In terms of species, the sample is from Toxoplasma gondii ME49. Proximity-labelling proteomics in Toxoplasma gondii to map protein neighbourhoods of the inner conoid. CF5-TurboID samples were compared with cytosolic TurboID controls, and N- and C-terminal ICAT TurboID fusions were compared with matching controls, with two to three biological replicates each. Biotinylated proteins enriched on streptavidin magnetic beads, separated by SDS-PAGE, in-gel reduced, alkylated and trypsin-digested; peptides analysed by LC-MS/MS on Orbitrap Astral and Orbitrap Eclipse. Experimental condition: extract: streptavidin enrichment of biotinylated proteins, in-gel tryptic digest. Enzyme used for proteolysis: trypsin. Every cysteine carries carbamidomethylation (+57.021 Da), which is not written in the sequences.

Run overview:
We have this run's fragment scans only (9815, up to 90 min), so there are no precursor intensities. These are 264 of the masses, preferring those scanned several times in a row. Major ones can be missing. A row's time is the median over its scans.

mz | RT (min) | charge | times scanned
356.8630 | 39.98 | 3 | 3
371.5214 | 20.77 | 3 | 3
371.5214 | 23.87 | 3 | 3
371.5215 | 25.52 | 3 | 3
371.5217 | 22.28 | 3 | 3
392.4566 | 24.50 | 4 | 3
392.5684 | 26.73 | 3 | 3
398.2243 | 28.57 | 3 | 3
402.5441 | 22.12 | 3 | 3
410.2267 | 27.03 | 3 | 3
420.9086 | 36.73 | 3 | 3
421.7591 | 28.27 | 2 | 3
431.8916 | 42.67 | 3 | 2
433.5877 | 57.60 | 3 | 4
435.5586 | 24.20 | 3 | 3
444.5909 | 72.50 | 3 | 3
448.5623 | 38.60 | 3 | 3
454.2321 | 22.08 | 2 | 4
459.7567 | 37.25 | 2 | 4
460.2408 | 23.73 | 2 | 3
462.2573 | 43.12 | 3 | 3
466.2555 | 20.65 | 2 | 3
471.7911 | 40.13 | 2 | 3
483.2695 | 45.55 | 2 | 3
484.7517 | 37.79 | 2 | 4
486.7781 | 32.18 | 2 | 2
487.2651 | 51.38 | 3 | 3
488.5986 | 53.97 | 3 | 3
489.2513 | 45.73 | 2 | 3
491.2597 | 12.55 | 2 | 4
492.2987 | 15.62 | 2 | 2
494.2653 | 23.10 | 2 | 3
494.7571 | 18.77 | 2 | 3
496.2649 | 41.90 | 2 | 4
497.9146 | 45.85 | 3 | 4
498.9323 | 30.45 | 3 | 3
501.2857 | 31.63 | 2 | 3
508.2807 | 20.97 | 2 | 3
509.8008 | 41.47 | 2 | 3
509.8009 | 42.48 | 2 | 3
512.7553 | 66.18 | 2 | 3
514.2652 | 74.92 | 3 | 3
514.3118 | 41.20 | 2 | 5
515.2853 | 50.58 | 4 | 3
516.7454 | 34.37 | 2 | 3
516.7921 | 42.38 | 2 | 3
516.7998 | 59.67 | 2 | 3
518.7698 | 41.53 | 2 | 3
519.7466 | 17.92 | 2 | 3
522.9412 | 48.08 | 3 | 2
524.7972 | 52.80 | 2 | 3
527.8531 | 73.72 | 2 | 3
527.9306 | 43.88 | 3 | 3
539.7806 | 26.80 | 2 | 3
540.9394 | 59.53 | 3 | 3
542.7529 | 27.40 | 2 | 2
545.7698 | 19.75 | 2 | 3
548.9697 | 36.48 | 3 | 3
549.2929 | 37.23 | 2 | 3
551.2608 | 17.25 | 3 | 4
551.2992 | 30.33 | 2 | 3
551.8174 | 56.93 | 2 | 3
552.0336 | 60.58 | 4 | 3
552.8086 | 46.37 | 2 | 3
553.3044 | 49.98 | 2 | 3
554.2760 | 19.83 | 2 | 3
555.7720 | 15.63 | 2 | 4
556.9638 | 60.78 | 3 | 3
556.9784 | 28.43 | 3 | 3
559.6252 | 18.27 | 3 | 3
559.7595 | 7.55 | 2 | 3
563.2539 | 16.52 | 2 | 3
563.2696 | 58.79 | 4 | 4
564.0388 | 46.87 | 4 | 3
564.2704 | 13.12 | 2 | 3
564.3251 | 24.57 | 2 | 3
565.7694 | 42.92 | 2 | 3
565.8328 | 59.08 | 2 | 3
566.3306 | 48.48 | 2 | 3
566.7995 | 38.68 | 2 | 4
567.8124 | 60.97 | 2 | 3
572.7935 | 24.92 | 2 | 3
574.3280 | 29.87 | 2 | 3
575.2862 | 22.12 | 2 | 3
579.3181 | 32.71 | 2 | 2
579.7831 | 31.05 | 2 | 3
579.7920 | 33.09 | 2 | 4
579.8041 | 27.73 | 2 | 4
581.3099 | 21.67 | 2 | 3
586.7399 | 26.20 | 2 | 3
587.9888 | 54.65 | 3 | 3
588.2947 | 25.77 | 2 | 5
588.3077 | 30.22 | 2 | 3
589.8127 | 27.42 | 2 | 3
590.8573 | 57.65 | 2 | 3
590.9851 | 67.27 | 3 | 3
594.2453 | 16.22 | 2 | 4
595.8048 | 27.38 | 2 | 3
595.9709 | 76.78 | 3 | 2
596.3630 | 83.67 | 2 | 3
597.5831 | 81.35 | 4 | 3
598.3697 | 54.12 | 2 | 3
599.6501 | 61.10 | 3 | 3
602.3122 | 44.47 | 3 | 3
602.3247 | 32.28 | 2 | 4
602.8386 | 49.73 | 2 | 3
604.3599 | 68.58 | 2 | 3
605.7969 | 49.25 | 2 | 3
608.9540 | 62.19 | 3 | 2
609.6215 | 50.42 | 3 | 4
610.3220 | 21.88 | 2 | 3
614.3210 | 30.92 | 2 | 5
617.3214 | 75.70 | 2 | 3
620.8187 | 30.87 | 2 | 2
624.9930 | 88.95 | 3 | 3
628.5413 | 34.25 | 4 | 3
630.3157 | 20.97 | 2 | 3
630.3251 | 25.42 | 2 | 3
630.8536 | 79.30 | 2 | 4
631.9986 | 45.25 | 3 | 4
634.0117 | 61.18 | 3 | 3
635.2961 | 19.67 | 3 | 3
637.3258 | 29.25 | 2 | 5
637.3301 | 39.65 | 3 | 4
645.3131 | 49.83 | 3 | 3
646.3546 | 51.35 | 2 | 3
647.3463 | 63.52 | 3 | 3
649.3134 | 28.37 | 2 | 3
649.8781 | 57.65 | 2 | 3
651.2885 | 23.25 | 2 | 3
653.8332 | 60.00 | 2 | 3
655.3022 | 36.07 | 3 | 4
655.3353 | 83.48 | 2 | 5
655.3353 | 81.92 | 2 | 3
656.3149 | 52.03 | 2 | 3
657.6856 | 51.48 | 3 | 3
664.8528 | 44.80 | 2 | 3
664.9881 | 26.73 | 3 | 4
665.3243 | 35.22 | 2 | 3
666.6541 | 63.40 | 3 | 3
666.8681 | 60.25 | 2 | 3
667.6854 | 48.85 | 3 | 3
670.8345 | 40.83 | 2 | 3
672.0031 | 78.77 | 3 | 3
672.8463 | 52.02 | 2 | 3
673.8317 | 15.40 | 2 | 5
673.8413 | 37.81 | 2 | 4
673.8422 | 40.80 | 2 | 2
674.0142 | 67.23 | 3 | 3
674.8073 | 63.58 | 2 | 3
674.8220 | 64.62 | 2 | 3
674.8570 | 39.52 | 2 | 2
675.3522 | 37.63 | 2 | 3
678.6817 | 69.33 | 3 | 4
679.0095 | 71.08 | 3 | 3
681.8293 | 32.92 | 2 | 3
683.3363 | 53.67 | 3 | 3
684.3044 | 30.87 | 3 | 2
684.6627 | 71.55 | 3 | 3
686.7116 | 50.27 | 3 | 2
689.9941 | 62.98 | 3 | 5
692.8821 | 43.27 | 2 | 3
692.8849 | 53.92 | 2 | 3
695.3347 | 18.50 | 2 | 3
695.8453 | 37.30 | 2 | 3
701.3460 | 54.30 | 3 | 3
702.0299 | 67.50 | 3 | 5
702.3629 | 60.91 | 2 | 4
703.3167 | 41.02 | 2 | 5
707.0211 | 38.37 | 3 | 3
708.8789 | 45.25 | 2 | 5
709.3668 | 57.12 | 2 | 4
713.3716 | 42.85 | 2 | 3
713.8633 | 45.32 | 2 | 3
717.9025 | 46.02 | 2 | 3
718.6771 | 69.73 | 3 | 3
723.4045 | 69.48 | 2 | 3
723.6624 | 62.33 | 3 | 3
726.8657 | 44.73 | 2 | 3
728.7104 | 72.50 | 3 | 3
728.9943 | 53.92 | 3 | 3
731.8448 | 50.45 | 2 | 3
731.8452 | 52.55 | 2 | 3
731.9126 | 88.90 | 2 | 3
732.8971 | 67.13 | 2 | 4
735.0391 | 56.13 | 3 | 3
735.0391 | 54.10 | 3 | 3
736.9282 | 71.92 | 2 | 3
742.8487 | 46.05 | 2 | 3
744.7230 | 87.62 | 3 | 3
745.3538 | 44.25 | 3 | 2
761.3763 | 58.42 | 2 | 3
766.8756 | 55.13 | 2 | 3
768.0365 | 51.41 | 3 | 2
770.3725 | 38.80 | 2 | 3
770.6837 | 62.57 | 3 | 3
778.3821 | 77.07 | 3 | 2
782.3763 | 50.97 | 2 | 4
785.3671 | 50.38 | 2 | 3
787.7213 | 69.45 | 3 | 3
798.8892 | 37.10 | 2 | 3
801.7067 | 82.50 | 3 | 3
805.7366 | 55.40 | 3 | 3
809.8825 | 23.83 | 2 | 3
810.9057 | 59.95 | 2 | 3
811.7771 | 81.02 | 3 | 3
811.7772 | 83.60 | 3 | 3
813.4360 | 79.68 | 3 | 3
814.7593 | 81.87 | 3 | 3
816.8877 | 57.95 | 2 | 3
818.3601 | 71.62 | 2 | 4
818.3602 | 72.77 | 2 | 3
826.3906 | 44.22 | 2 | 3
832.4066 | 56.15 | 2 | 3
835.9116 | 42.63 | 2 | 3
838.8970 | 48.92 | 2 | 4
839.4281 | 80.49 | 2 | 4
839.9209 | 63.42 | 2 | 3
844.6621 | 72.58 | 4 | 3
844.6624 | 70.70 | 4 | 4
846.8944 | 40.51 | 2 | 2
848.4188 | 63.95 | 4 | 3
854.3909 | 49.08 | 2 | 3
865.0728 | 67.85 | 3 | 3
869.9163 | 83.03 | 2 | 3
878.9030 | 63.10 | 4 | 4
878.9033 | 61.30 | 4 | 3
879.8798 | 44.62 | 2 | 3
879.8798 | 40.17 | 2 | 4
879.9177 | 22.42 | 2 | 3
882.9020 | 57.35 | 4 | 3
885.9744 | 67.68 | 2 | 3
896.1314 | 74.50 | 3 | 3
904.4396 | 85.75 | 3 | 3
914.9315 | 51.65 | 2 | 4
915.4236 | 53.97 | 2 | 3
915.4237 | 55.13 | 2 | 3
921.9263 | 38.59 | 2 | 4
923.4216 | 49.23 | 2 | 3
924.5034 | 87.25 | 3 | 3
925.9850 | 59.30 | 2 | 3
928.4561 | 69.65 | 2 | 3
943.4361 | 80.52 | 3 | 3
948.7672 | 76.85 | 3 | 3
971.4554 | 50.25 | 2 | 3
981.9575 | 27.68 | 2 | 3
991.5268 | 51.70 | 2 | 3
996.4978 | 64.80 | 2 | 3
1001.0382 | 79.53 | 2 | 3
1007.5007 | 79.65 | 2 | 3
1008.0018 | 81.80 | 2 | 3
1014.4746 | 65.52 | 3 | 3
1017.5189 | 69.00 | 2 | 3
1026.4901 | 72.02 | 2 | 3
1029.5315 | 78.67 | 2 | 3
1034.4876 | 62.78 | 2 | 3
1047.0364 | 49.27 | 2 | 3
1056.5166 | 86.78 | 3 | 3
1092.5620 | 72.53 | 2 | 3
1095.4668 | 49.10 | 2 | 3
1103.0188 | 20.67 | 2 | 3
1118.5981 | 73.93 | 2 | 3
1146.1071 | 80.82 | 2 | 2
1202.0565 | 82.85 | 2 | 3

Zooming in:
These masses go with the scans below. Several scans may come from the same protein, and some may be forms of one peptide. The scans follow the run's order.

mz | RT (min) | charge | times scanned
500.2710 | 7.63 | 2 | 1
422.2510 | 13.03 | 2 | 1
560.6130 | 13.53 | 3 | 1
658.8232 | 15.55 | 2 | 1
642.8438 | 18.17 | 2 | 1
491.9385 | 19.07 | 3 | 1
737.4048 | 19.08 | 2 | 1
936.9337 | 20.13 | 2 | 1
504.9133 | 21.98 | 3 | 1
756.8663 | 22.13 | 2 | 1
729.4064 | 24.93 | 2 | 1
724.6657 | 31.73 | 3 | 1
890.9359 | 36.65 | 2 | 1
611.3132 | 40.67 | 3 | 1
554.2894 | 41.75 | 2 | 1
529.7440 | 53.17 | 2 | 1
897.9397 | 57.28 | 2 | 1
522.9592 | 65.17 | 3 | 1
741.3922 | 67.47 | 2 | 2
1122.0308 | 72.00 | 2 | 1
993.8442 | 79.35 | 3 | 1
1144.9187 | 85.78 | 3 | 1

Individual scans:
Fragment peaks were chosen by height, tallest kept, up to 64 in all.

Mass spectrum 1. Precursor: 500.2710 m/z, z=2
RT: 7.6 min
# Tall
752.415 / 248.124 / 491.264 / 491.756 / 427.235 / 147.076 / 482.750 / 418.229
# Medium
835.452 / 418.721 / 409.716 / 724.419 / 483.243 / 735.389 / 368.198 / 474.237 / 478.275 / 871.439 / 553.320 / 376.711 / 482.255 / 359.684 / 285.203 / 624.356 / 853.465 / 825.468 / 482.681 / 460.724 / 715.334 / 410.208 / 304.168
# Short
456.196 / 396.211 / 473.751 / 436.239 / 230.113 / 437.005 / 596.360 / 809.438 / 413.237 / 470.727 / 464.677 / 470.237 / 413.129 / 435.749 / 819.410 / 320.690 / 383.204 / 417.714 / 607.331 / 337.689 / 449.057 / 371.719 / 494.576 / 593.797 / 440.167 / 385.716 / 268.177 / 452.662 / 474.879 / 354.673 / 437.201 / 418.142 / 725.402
Fragment matches:
147.076 → y1
248.124 → y2
715.334 → y7
871.439 → y8
285.203 → b2
553.320 → b5
624.356 → b6
752.415 → b7
376.711 → b7 2+
853.465 → b8
427.235 → b8 2+
230.113 → y2-H2O
268.177 → b2-NH3
607.331 → b6-NH3
304.168 → b6-NH3 2+
735.389 → b7-NH3
368.198 → b7-NH3 2+
835.452 → b8-H2O
418.229 → b8-H2O 2+
418.721 → b8-NH3 2+
596.360 → a6
724.419 → a7
825.468 → a8
491.264 → p-H2O 2+
491.756 → p-NH3 2+
Interpretation: KRGPNAQTQ (secure, 99%)
From: 40S ribosomal protein S30 (RPS30, A0A125YL32)

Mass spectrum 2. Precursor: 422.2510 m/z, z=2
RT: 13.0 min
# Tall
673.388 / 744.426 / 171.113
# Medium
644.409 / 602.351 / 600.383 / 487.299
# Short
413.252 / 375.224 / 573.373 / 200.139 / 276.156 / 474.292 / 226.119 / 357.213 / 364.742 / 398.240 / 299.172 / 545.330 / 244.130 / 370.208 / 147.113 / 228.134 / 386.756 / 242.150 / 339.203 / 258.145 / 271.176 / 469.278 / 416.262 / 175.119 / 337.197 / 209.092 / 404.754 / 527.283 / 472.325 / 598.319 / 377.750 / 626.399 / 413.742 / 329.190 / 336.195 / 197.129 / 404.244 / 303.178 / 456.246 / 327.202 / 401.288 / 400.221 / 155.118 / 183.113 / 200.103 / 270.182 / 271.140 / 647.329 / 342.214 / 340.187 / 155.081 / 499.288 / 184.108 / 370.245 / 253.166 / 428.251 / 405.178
Fragment matches:
147.113 → y1
276.156 → y2
375.224 → y3
474.292 → y4
545.330 → y5
602.351 → y6
673.388 → y7
337.197 → y7 2+
744.426 → y8
171.113 → b2
242.150 → b3
299.172 → b4
370.208 → b5
469.278 → b6
258.145 → y2-H2O
357.213 → y3-H2O
271.176 → a4
342.214 → a5
413.742 → p-NH3 2+
200.103 → int AAG
228.134 → int GAV
270.182 → int AVV
271.140 → int AAGA
327.202 → int GAVV
Interpretation: VAAGAVVEK (secure, 99%)
From: Chorismate synthase (AROC, O02607)
Apparently also in the isolation window: DKLALQR (2+), giving y1 175.119, b2 244.130, y2 303.178, y3 416.262, b4 428.251, y4 487.299, y5 600.383

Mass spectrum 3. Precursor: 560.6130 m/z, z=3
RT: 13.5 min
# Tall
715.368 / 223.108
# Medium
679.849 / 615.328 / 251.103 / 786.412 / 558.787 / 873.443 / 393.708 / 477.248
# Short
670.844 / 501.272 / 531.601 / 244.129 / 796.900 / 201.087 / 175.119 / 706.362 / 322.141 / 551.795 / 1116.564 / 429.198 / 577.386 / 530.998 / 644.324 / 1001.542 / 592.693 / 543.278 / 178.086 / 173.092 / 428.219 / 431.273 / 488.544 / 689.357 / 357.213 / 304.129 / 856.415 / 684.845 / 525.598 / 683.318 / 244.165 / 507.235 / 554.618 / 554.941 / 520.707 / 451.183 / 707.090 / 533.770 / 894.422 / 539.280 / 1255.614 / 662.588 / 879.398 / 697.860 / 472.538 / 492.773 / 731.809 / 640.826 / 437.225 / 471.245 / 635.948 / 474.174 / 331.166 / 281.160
Fragment matches:
175.119 → y1
431.273 → y3
689.357 → y5
786.412 → y6
393.708 → y6 2+
873.443 → y7
437.225 → y7 2+
1001.542 → y8
501.272 → y8 2+
1116.564 → y9
558.787 → y9 2+
615.328 → y10 2+
679.849 → y11 2+
715.368 → y12 2+
477.248 → y12 3+
796.900 → y13 2+
531.601 → y13 3+
251.103 → b2
322.141 → b3
451.183 → b4
894.422 → b8
856.415 → y7-NH3
428.219 → y7-H2O 2+
670.844 → y11-H2O 2+
706.362 → y12-H2O 2+
304.129 → b3-H2O
223.108 → a2
554.941 → p-NH3 3+
173.092 → int AE-CO
201.087 → int AE
244.129 → int DK
357.213 → int IDK
429.198 → int AEID
Interpretation: SYAEIDKSPEEQKR (secure, 99%)
From: Elongation factor Tu (TGME49_262380, A0A125YJ84)

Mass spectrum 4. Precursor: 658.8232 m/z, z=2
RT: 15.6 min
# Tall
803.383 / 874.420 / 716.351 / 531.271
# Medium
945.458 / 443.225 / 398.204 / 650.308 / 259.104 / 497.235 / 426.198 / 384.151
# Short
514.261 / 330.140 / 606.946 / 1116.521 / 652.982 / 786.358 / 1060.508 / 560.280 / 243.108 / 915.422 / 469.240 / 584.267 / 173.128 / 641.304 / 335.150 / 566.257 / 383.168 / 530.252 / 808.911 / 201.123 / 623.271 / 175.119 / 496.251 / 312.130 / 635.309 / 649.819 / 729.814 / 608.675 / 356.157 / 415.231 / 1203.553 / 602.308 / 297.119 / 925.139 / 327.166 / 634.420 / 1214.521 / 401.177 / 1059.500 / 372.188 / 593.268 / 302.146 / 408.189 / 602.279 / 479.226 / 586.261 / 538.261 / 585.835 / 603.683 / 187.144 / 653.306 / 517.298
Fragment matches:
175.119 → y1
335.150 → y2
531.271 → y4
602.308 → y5
716.351 → y7
803.383 → y8
874.420 → y9
945.458 → y10
1059.500 → y11
530.252 → y11 2+
1116.521 → y12
1203.553 → y13
602.279 → y13 2+
201.123 → b2
372.188 → b4
443.225 → b5
514.261 → b6
786.358 → y8-NH3
426.198 → b5-NH3
496.251 → b6-H2O
497.235 → b6-NH3
584.267 → b7-NH3
173.128 → a2
415.231 → a5
649.819 → p-H2O 2+
650.308 → p-NH3 2+
243.108 → int GNA
259.104 → int SGN
330.140 → int SGNA
Interpretation: LSGNAASGGAPVCR (secure, 99%)
From: Chorismate synthase (AROC, O02607)

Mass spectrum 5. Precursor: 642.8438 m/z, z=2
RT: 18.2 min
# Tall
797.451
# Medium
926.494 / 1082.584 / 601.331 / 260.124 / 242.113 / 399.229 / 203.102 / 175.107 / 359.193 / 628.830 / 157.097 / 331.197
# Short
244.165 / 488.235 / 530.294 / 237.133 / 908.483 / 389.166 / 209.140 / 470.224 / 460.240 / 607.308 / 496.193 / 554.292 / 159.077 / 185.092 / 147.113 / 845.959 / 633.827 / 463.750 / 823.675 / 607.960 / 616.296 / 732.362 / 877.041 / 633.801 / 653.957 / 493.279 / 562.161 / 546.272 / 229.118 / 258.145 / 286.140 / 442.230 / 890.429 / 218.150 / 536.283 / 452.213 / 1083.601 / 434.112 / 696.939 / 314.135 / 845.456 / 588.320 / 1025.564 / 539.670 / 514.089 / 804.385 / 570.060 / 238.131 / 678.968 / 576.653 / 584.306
Fragment matches:
147.113 → y1
244.165 → y2
530.294 → y5
601.331 → y6
797.451 → y8
399.229 → y8 2+
926.494 → y9
463.750 → y9 2+
1025.564 → y10
1082.584 → y11
203.102 → b2
260.124 → b3
359.193 → b4
488.235 → b5
584.306 → y6-NH3
908.483 → y9-H2O
185.092 → b2-H2O
242.113 → b3-H2O
470.224 → b5-H2O
175.107 → a2
331.197 → a4
460.240 → a5
157.097 → int GV
159.077 → int TG
229.118 → int VE
258.145 → int TGV
286.140 → int GVE
554.292 → int PVAGTQ
Interpretation: TTGVEPVAGTQPK (secure, 99%)
From: Transcription initiation factor TFIID complex subunit TAF8 (TAF8, A0A125YNW1)

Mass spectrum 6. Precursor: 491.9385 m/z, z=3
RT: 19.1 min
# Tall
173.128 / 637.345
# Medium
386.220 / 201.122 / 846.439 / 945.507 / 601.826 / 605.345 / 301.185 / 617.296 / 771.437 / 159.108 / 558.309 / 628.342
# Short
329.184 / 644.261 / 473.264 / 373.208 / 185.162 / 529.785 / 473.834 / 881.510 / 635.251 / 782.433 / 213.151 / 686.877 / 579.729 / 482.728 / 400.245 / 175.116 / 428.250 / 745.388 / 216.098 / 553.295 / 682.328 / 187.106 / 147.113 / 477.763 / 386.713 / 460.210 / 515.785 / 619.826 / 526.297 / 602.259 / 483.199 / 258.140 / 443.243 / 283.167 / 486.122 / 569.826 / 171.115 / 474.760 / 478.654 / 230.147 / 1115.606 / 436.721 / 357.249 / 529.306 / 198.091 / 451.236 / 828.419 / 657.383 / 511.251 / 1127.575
Fragment matches:
147.113 → y1
373.208 → y3
187.106 → y3 2+
617.296 → y5
745.388 → y6
846.439 → y7
945.507 → y8
1115.606 → y10
558.309 → y10 2+
601.826 → y11 2+
637.345 → y12 2+
686.877 → y13 2+
201.122 → b2
258.140 → y2-H2O
553.295 → y5-CH4SO
828.419 → y7-H2O
881.510 → y8-CH4SO
569.826 → y11-CH4SO 2+
605.345 → y12-CH4SO 2+
628.342 → y12-H2O 2+
173.128 → a2
171.115 → int VA
216.098 → int ASG
329.184 → int ASGI
Interpretation: TVASGIVTKPM(ox)PEK (secure, 99%)
From: Elongation factor Tu (TGME49_262380, A0A125YJ84)

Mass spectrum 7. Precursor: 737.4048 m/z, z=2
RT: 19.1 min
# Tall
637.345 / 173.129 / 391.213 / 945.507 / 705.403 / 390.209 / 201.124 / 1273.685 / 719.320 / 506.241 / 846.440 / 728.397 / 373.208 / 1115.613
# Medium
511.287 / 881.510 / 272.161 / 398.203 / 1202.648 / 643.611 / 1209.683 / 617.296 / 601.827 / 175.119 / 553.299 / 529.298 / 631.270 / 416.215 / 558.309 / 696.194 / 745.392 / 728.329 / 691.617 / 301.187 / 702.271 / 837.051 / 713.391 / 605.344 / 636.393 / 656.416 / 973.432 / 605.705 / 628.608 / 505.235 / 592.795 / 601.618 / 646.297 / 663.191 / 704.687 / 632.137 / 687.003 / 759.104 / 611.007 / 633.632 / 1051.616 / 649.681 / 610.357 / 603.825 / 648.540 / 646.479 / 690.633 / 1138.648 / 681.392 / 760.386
The same neutral mass as scan 6, at another charge and at about the same time. Shared peaks include that scan's y5, y6, y7, y8, y10, y10 2+, y11 2+ and y12 2+.
Fragment matches:
373.208 → y3
617.296 → y5
745.392 → y6
846.440 → y7
945.507 → y8
1115.613 → y10
558.309 → y10 2+
1202.648 → y11
601.827 → y11 2+
1273.685 → y12
637.345 → y12 2+
201.124 → b2
272.161 → b3
416.215 → b5
529.298 → b6
553.299 → y5-CH4SO
681.392 → y6-CH4SO
881.510 → y8-CH4SO
1051.616 → y10-CH4SO
1138.648 → y11-CH4SO
1209.683 → y12-CH4SO
605.344 → y12-CH4SO 2+
398.203 → b5-H2O
511.287 → b6-H2O
610.357 → b7-H2O
173.129 → a2
705.403 → p-CH4SO 2+
728.397 → p-H2O 2+
Interpretation: TVASGIVTKPM(ox)PEK (secure, 99%)
From: Elongation factor Tu (TGME49_262380, A0A125YJ84)

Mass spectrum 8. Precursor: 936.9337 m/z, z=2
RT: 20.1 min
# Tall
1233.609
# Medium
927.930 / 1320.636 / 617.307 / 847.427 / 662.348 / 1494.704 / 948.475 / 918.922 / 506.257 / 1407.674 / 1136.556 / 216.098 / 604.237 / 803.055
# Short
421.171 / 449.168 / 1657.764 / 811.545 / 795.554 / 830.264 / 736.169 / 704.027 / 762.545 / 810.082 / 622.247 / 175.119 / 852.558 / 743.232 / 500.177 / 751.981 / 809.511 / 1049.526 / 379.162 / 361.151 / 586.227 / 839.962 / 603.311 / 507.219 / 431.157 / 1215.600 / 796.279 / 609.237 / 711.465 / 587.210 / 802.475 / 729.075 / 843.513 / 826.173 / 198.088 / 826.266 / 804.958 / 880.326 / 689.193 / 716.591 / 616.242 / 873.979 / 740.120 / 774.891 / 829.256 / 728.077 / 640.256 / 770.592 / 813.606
Fragment matches:
175.119 → y1
506.257 → y4
662.348 → y6
847.427 → y8
948.475 → y9
1049.526 → y10
1136.556 → y11
1233.609 → y12
617.307 → y12 2+
1320.636 → y13
1407.674 → y14
1494.704 → y15
1657.764 → y16
216.098 → b2
379.162 → b3
640.256 → b6
1215.600 → y12-H2O
198.088 → b2-H2O
361.151 → b3-H2O
449.168 → b4-NH3
622.247 → b6-H2O
927.930 → p-H2O 2+
Interpretation: QSYSSSPSTTGQGVTTER (secure, 99%)
From: KH domain protein (TGME49_280370, S8GMW2)

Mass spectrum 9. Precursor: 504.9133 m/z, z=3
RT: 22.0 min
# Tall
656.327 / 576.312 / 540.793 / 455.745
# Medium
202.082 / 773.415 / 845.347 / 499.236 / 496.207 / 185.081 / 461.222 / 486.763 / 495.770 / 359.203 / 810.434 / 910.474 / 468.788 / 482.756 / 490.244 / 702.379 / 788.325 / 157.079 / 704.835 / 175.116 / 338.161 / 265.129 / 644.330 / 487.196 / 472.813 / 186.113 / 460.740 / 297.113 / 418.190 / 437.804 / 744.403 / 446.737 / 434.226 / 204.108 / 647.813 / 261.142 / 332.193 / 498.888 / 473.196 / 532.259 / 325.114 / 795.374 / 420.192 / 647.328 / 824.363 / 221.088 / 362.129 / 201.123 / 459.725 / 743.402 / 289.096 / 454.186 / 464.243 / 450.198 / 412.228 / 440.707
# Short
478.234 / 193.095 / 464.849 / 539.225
Fragment matches:
332.193 → y4
702.379 → y7
773.415 → y8
910.474 → y9
455.745 → y9 2+
540.793 → y11 2+
576.312 → y12 2+
656.327 → y13 2+
202.082 → b2
446.737 → y9-H2O 2+
647.328 → y13-H2O 2+
647.813 → y13-NH3 2+
704.835 → y14-NH3 2+
499.236 → p-NH3 3+
289.096 → int CAG
Interpretation: SNCAGLHALQEAGGK (secure, 99%)
From: KH domain protein (TGME49_280370, S8GMW2)

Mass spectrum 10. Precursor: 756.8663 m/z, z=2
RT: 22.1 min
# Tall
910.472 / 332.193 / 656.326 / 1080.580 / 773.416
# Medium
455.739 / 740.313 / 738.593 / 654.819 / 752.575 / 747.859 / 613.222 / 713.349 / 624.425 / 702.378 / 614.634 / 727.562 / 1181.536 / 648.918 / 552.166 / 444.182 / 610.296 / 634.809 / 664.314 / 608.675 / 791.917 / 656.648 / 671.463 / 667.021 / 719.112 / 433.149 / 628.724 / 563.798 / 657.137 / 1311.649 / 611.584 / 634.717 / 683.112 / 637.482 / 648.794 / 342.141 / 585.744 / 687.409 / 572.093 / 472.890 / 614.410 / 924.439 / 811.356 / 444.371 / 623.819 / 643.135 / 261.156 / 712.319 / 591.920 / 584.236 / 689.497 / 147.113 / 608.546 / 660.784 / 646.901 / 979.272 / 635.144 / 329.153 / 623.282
Same neutral mass as scan 9, in a different charge state and at about the same time. Shared peaks include scan 9's y4, y7, y8, y9, y9 2+ and y13 2+.
Fragment matches:
147.113 → y1
261.156 → y3
332.193 → y4
702.378 → y7
773.416 → y8
910.472 → y9
455.739 → y9 2+
1080.580 → y11
1311.649 → y13
656.326 → y13 2+
713.349 → y14 2+
433.149 → b4
740.313 → b7
811.356 → b8
924.439 → b9
1181.536 → b11
712.319 → a7
747.859 → p-H2O 2+
Interpretation: SNCAGLHALQEAGGK (secure, 99%)
From: KH domain protein (TGME49_280370, S8GMW2)

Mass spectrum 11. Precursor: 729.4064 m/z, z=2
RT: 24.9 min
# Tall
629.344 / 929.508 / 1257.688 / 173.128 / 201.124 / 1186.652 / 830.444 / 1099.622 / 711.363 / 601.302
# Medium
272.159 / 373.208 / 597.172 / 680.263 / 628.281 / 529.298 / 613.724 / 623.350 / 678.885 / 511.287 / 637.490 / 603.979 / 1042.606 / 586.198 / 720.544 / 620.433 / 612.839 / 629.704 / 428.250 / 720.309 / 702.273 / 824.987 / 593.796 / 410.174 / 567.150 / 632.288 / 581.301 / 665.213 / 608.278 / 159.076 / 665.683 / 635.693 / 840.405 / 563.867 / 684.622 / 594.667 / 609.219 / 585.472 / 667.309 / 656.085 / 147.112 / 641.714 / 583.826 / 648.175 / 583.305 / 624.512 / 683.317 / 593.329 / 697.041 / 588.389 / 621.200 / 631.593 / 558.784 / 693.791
Relative to scan 6, the neutral mass is about 16.00 Da lighter. The peaks in common include scan 6's b2, y1 and y3. Moved by the same mass, divided by the ion's charge: scan 6's y5 to 601.302, y7 to 830.444, y8 to 929.508, y10 to 1099.622, y12 2+ to 629.344.
Fragment matches:
147.112 → y1
373.208 → y3
601.302 → y5
830.444 → y7
929.508 → y8
1042.606 → y9
1099.622 → y10
1186.652 → y11
1257.688 → y12
629.344 → y12 2+
678.885 → y13 2+
201.124 → b2
272.159 → b3
529.298 → b6
511.287 → b6-H2O
173.128 → a2
159.076 → int AS
Interpretation: TVASGIVTKPMPEK (secure, 99%)
From: Elongation factor Tu (TGME49_262380, A0A125YJ84)

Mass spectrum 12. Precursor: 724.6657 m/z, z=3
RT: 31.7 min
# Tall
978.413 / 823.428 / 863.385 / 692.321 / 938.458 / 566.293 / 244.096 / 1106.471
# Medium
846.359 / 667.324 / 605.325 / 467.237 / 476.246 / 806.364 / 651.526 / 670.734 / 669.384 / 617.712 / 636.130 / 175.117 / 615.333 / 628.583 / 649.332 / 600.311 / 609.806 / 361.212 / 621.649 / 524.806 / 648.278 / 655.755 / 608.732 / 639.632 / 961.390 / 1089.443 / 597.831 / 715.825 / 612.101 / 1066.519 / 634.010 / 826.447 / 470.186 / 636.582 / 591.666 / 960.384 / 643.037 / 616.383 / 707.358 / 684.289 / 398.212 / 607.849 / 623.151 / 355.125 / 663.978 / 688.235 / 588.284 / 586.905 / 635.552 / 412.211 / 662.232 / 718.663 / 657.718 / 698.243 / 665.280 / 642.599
Fragment matches:
175.117 → y1
476.246 → y4
692.321 → y6
806.364 → y7
863.385 → y8
978.413 → y9
1106.471 → y10
566.293 → b5
823.428 → b8
938.458 → b9
1066.519 → b10
846.359 → y8-NH3
961.390 → y9-NH3
1089.443 → y10-NH3
649.332 → b6-H2O
718.663 → p-H2O 3+
Interpretation: DTLHVTGVDQQN(deam)GNSEDSVR (secure, 99%)
From: Chorismate synthase (AROC, O02607)

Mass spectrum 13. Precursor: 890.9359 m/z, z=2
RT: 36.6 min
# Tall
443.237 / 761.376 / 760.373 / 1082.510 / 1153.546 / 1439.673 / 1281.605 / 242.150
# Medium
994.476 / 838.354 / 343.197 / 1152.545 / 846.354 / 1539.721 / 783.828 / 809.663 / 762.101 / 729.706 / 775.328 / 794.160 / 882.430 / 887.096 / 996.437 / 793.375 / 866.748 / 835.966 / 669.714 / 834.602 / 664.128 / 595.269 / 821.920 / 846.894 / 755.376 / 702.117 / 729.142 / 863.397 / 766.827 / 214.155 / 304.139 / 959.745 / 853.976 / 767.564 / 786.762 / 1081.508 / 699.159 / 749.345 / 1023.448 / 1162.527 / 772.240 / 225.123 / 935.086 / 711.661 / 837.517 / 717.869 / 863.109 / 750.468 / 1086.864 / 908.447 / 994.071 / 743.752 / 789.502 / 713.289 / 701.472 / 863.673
Fragment matches:
443.237 → y4
760.373 → y7
994.476 → y9
1081.508 → y10
1152.545 → y11
1539.721 → y15
242.150 → b2
343.197 → b3
225.123 → b2-NH3
214.155 → a2
882.430 → p-NH3 2+
1153.546 → y11 iso1
Interpretation: IQTSAQASSFPGYPNGR (probable, 90%)
From: KH domain protein (TGME49_280370, S8GMW2)

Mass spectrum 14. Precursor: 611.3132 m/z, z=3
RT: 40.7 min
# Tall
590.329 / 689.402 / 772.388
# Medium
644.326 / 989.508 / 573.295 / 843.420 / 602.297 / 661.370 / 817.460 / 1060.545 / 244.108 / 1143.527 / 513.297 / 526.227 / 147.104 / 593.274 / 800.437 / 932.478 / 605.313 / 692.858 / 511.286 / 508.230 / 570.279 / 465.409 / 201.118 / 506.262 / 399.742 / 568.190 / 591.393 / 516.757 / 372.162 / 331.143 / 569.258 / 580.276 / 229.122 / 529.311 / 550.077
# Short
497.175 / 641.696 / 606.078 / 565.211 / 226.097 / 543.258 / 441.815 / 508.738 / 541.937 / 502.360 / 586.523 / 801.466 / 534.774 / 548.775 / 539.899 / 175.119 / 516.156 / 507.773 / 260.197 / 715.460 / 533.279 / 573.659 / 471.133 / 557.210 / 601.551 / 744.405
Fragment matches:
260.197 → y2
590.329 → y5
689.402 → y6
817.460 → y7
932.478 → y8
989.508 → y9
1060.545 → y10
644.326 → b6
772.388 → b7
843.420 → b8
1143.527 → b11
800.437 → y7-NH3
605.313 → p-H2O 3+
331.143 → int GCL
Interpretation: KTLDDAQAGDQVGCLLK (secure, 99%)
From: Elongation factor Tu (TGME49_262380, A0A125YJ84)

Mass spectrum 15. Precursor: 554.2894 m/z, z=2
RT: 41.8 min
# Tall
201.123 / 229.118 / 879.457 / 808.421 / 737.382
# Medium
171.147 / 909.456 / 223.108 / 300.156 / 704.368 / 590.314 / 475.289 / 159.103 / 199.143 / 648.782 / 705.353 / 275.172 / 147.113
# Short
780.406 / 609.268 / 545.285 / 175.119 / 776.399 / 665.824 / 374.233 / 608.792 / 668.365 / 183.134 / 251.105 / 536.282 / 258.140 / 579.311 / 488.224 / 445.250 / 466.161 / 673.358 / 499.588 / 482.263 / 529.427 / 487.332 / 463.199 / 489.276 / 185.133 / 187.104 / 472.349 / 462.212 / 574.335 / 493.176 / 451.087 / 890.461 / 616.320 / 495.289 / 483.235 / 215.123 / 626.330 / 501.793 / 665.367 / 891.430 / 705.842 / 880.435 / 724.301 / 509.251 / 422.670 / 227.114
Fragment matches:
147.113 → y1
275.172 → y2
475.289 → y4
590.314 → y5
737.382 → y6
808.421 → y7
879.457 → y8
229.118 → b2
300.156 → b3
201.123 → a2
545.285 → p-H2O 2+
Interpretation: DLAAFDTVQK (secure, 99%)
From: Putative eukaryotic initiation factor-4E (TGRH88_043180, A0A7J6K1B8)

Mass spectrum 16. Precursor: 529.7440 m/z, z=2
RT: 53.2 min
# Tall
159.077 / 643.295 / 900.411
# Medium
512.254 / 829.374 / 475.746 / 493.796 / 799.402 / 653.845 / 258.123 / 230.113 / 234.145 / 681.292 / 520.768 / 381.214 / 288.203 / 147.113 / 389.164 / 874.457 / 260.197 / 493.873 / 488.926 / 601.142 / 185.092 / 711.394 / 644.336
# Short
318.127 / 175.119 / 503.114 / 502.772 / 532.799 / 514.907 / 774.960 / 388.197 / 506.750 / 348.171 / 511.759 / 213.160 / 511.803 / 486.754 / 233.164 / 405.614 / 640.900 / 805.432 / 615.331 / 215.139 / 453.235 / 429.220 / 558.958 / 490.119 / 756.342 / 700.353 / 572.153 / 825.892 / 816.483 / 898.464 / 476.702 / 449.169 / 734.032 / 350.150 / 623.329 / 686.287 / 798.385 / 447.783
Fragment matches:
147.113 → y1
234.145 → y2
381.214 → y3
512.254 → y4
643.295 → y5
829.374 → y6
900.411 → y7
159.077 → b2
230.113 → b3
389.164 → int AWM
449.169 → int WMM
Interpretation: SAAWMMFSK (secure, 99%)
From: Transcription initiation factor TFIID complex subunit TAF8 (TAF8, A0A125YNW1)

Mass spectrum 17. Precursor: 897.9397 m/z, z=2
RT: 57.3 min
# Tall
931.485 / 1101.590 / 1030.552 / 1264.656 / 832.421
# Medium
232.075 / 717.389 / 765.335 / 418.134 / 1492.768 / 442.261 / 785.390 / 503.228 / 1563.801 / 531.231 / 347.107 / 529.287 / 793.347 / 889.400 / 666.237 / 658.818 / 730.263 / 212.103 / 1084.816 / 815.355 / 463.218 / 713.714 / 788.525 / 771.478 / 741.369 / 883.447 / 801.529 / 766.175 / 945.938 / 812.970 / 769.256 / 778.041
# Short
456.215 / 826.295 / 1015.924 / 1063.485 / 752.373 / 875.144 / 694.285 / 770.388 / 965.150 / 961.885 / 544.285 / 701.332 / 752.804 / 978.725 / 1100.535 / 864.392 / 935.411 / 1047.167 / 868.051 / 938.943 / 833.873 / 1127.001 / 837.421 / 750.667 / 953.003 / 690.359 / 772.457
Fragment matches:
717.389 → y7
832.421 → y8
931.485 → y9
1030.552 → y10
1101.590 → y11
1264.656 → y12
1492.768 → y14
1563.801 → y15
232.075 → b2
418.134 → b4
694.285 → b6
864.392 → b8
463.218 → int ADLY
Interpretation: ACADLYAVVDTSSPGLR (secure, 99%)
From: KH domain protein (TGME49_280370, S8GMW2)

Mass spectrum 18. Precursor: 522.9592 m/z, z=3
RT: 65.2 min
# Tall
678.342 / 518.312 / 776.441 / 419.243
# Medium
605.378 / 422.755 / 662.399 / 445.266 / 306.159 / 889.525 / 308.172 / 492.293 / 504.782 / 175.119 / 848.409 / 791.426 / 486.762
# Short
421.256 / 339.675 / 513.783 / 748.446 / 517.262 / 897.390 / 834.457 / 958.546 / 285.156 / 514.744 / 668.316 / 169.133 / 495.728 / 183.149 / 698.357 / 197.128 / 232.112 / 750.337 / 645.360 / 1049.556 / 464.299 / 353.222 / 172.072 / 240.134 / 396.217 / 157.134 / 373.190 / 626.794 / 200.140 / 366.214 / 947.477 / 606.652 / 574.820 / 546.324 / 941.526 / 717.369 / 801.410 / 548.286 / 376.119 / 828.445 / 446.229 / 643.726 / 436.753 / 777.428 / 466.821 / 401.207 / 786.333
Fragment matches:
175.119 → y1
306.159 → y2
419.243 → y3
518.312 → y4
678.342 → y5
339.675 → y5 2+
791.426 → y6
396.217 → y6 2+
308.172 → b3
421.256 → b4
492.293 → b5
605.378 → b6
662.399 → b7
776.441 → b8
889.525 → b9
445.266 → b9 2+
1049.556 → b10
574.820 → b11 2+
436.753 → b9-NH3 2+
464.299 → a5
748.446 → a8
172.072 → int GN
285.156 → int LGN
373.190 → int LCV
Interpretation: AVHIALGNLCVLMR (secure, 99%)
From: KH domain protein (TGME49_280370, S8GMW2)

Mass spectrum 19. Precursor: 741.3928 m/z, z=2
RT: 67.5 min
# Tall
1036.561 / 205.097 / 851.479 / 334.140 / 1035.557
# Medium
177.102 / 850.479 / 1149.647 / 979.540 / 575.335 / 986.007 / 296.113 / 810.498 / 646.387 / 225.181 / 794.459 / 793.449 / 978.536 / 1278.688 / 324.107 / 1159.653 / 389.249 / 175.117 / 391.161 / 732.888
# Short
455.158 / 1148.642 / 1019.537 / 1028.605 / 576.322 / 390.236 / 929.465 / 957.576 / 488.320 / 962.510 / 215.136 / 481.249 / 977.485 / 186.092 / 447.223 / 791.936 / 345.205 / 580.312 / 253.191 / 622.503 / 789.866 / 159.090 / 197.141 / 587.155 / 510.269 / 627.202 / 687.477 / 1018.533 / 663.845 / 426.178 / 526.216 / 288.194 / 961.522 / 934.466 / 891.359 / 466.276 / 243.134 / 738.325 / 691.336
Fragment matches:
175.117 → y1
389.249 → y3
488.320 → y4
646.387 → y6
793.449 → y7
850.479 → y8
978.536 → y9
1035.557 → y10
1148.642 → y11
205.097 → b2
334.140 → b3
447.223 → b4
1018.533 → y10-NH3
177.102 → a2
794.459 → y7 iso1
Interpretation: GFEIGQGFASVTLR (secure, 99%)
From: Chorismate synthase (AROC, O02607)

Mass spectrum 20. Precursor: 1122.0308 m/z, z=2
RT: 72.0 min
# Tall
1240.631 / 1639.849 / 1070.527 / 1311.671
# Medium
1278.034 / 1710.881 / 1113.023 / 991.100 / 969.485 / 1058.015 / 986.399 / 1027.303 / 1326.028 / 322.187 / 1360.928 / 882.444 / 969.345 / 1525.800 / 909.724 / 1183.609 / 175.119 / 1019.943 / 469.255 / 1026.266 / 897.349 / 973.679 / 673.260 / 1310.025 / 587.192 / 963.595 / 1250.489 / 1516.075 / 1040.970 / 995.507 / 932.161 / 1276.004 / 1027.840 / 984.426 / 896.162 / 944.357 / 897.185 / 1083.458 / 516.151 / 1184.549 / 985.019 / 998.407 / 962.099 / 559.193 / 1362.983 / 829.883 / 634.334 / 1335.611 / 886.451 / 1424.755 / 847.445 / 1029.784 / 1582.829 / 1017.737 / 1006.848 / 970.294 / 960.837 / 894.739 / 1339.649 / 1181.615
Fragment matches:
175.119 → y1
322.187 → y2
469.255 → y3
882.444 → y7
969.485 → y8
1070.527 → y9
1183.609 → y10
1240.631 → y11
1311.671 → y12
1424.755 → y13
1525.800 → y14
1582.829 → y15
1639.849 → y16
1710.881 → y17
516.151 → b5-NH3
587.192 → b6-NH3
986.399 → b11-NH3
1113.023 → p-H2O 2+
Interpretation: CGSNNAGGTLAGITSGENIFFR (secure, 99%)
From: Chorismate synthase (AROC, O02607)

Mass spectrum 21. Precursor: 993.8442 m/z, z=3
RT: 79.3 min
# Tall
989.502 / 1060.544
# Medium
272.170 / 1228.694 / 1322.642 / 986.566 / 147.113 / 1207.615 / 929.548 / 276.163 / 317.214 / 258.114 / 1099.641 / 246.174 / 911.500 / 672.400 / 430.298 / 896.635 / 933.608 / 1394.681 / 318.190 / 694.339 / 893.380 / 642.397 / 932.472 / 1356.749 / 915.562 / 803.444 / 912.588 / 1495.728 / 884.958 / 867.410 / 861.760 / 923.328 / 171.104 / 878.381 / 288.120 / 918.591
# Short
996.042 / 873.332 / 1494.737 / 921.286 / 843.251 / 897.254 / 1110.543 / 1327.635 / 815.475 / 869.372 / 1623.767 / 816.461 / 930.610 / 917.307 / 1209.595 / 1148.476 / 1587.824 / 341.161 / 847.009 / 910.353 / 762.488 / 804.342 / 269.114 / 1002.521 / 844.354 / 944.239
Fragment matches:
147.113 → y1
317.214 → y3
430.298 → y4
672.400 → y6
803.444 → y7
989.502 → y9
1060.544 → y10
1207.615 → y11
1322.642 → y12
1494.737 → y14
1623.767 → y15
272.170 → b5 2+
642.397 → b6
816.461 → b8
929.548 → b9
986.566 → b10
1099.641 → b11
1228.694 → b12
1356.749 → b13
867.410 → y16-H2O 2+
288.120 → int TAD
1495.728 → y14 iso1
Interpretation: VAFKPVSSIGLEQETADFAGEMNQLAVK (secure, 99%)
From: Chorismate synthase (AROC, O02607)

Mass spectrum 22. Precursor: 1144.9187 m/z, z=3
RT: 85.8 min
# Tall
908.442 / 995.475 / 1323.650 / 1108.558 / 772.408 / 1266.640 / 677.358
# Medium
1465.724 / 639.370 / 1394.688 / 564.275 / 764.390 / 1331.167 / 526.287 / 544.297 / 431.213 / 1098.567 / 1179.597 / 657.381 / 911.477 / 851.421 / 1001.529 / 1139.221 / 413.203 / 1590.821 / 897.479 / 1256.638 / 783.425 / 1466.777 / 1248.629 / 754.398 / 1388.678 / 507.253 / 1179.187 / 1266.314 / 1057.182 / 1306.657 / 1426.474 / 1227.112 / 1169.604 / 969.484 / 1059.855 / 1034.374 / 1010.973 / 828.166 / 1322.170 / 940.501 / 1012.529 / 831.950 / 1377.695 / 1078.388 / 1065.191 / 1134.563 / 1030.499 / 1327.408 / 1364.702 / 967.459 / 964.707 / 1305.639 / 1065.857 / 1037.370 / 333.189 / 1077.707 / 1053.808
Fragment matches:
333.189 → y3
507.253 → y5
564.275 → y6
677.358 → y7
764.390 → y8
851.421 → y9
908.442 → y10
995.475 → y11
1108.558 → y12
1179.597 → y13
1323.650 → y15
1394.688 → y16
1465.724 → y17
1331.167 → y30 2+
1388.678 → y31 2+
431.213 → b4
544.297 → b5
657.381 → b6
772.408 → b7
940.501 → b9
1098.567 → b11
1169.604 → b12
1256.638 → b13
1466.777 → b15
1248.629 → y14-H2O
1305.639 → y15-H2O
1322.170 → y30-H2O 2+
413.203 → b4-H2O
526.287 → b5-H2O
639.370 → b6-H2O
754.398 → b7-H2O
Interpretation: TETVLLDPASAASPLTLESAAAGSALSGSSLGSSGTR (secure, 99%)
From: Transcription initiation factor TFIID complex subunit TAF8 (TAF8, A0A125YNW1)

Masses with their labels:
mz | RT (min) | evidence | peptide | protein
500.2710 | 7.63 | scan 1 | KRGPNAQTQ | RPS30
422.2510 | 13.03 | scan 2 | VAAGAVVEK | AROC
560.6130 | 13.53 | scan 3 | SYAEIDKSPEEQKR | Elongation factor Tu (A0A125YJ84)
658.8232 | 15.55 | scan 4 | LSGNAASGGAPVCR | AROC
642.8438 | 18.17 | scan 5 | TTGVEPVAGTQPK | TAF8
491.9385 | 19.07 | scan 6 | TVASGIVTKPM(ox)PEK | Elongation factor Tu (A0A125YJ84)
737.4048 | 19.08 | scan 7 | TVASGIVTKPM(ox)PEK | Elongation factor Tu (A0A125YJ84)
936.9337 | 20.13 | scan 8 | QSYSSSPSTTGQGVTTER | KH domain protein (S8GMW2)
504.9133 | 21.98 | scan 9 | SNCAGLHALQEAGGK | KH domain protein (S8GMW2)
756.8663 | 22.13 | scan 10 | SNCAGLHALQEAGGK | KH domain protein (S8GMW2)
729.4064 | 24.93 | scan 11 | TVASGIVTKPMPEK | Elongation factor Tu (A0A125YJ84)
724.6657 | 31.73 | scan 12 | DTLHVTGVDQQN(deam)GNSEDSVR | AROC
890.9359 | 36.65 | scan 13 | IQTSAQASSFPGYPNGR | KH domain protein (S8GMW2)
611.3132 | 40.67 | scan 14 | KTLDDAQAGDQVGCLLK | Elongation factor Tu (A0A125YJ84)
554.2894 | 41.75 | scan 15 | DLAAFDTVQK | Putative eukaryotic initiation factor-4E (A0A7J6K1B8)
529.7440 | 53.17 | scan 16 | SAAWMMFSK | TAF8
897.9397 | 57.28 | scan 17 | ACADLYAVVDTSSPGLR | KH domain protein (S8GMW2)
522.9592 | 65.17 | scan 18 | AVHIALGNLCVLMR | KH domain protein (S8GMW2)
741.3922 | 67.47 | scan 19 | GFEIGQGFASVTLR | AROC
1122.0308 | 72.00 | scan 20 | CGSNNAGGTLAGITSGENIFFR | AROC
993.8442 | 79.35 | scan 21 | VAFKPVSSIGLEQETADFAGEMNQLAVK | AROC
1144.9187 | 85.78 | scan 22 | TETVLLDPASAASPLTLESAAAGSALSGSSLGSSGTR | TAF8

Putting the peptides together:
- Scans 2, 4, 12, 19, 20 and 21: 6 peptides of Chorismate synthase (AROC, O02607). These scans cover residues 133-141, 302-315, 381-400, 412-425 and 436-485 of its 536 residues.
- Scans 3, 6, 7, 11 and 14: 3 peptides of Elongation factor Tu (TGME49_262380, A0A125YJ84). These scans cover residues 199-212, 420-436 and 539-552 of its 552 residues.
- Scans 5, 16 and 22: 3 peptides of Transcription initiation factor TFIID complex subunit TAF8 (TAF8, A0A125YNW1). These scans cover residues 120-156, 202-210 and 273-285 of its 659 residues.
- Scans 8, 9, 10, 13, 17 and 18: 5 peptides of KH domain protein (TGME49_280370, S8GMW2). These scans cover residues 17-34, 483-499, 513-529 and 552-580 of its 665 residues.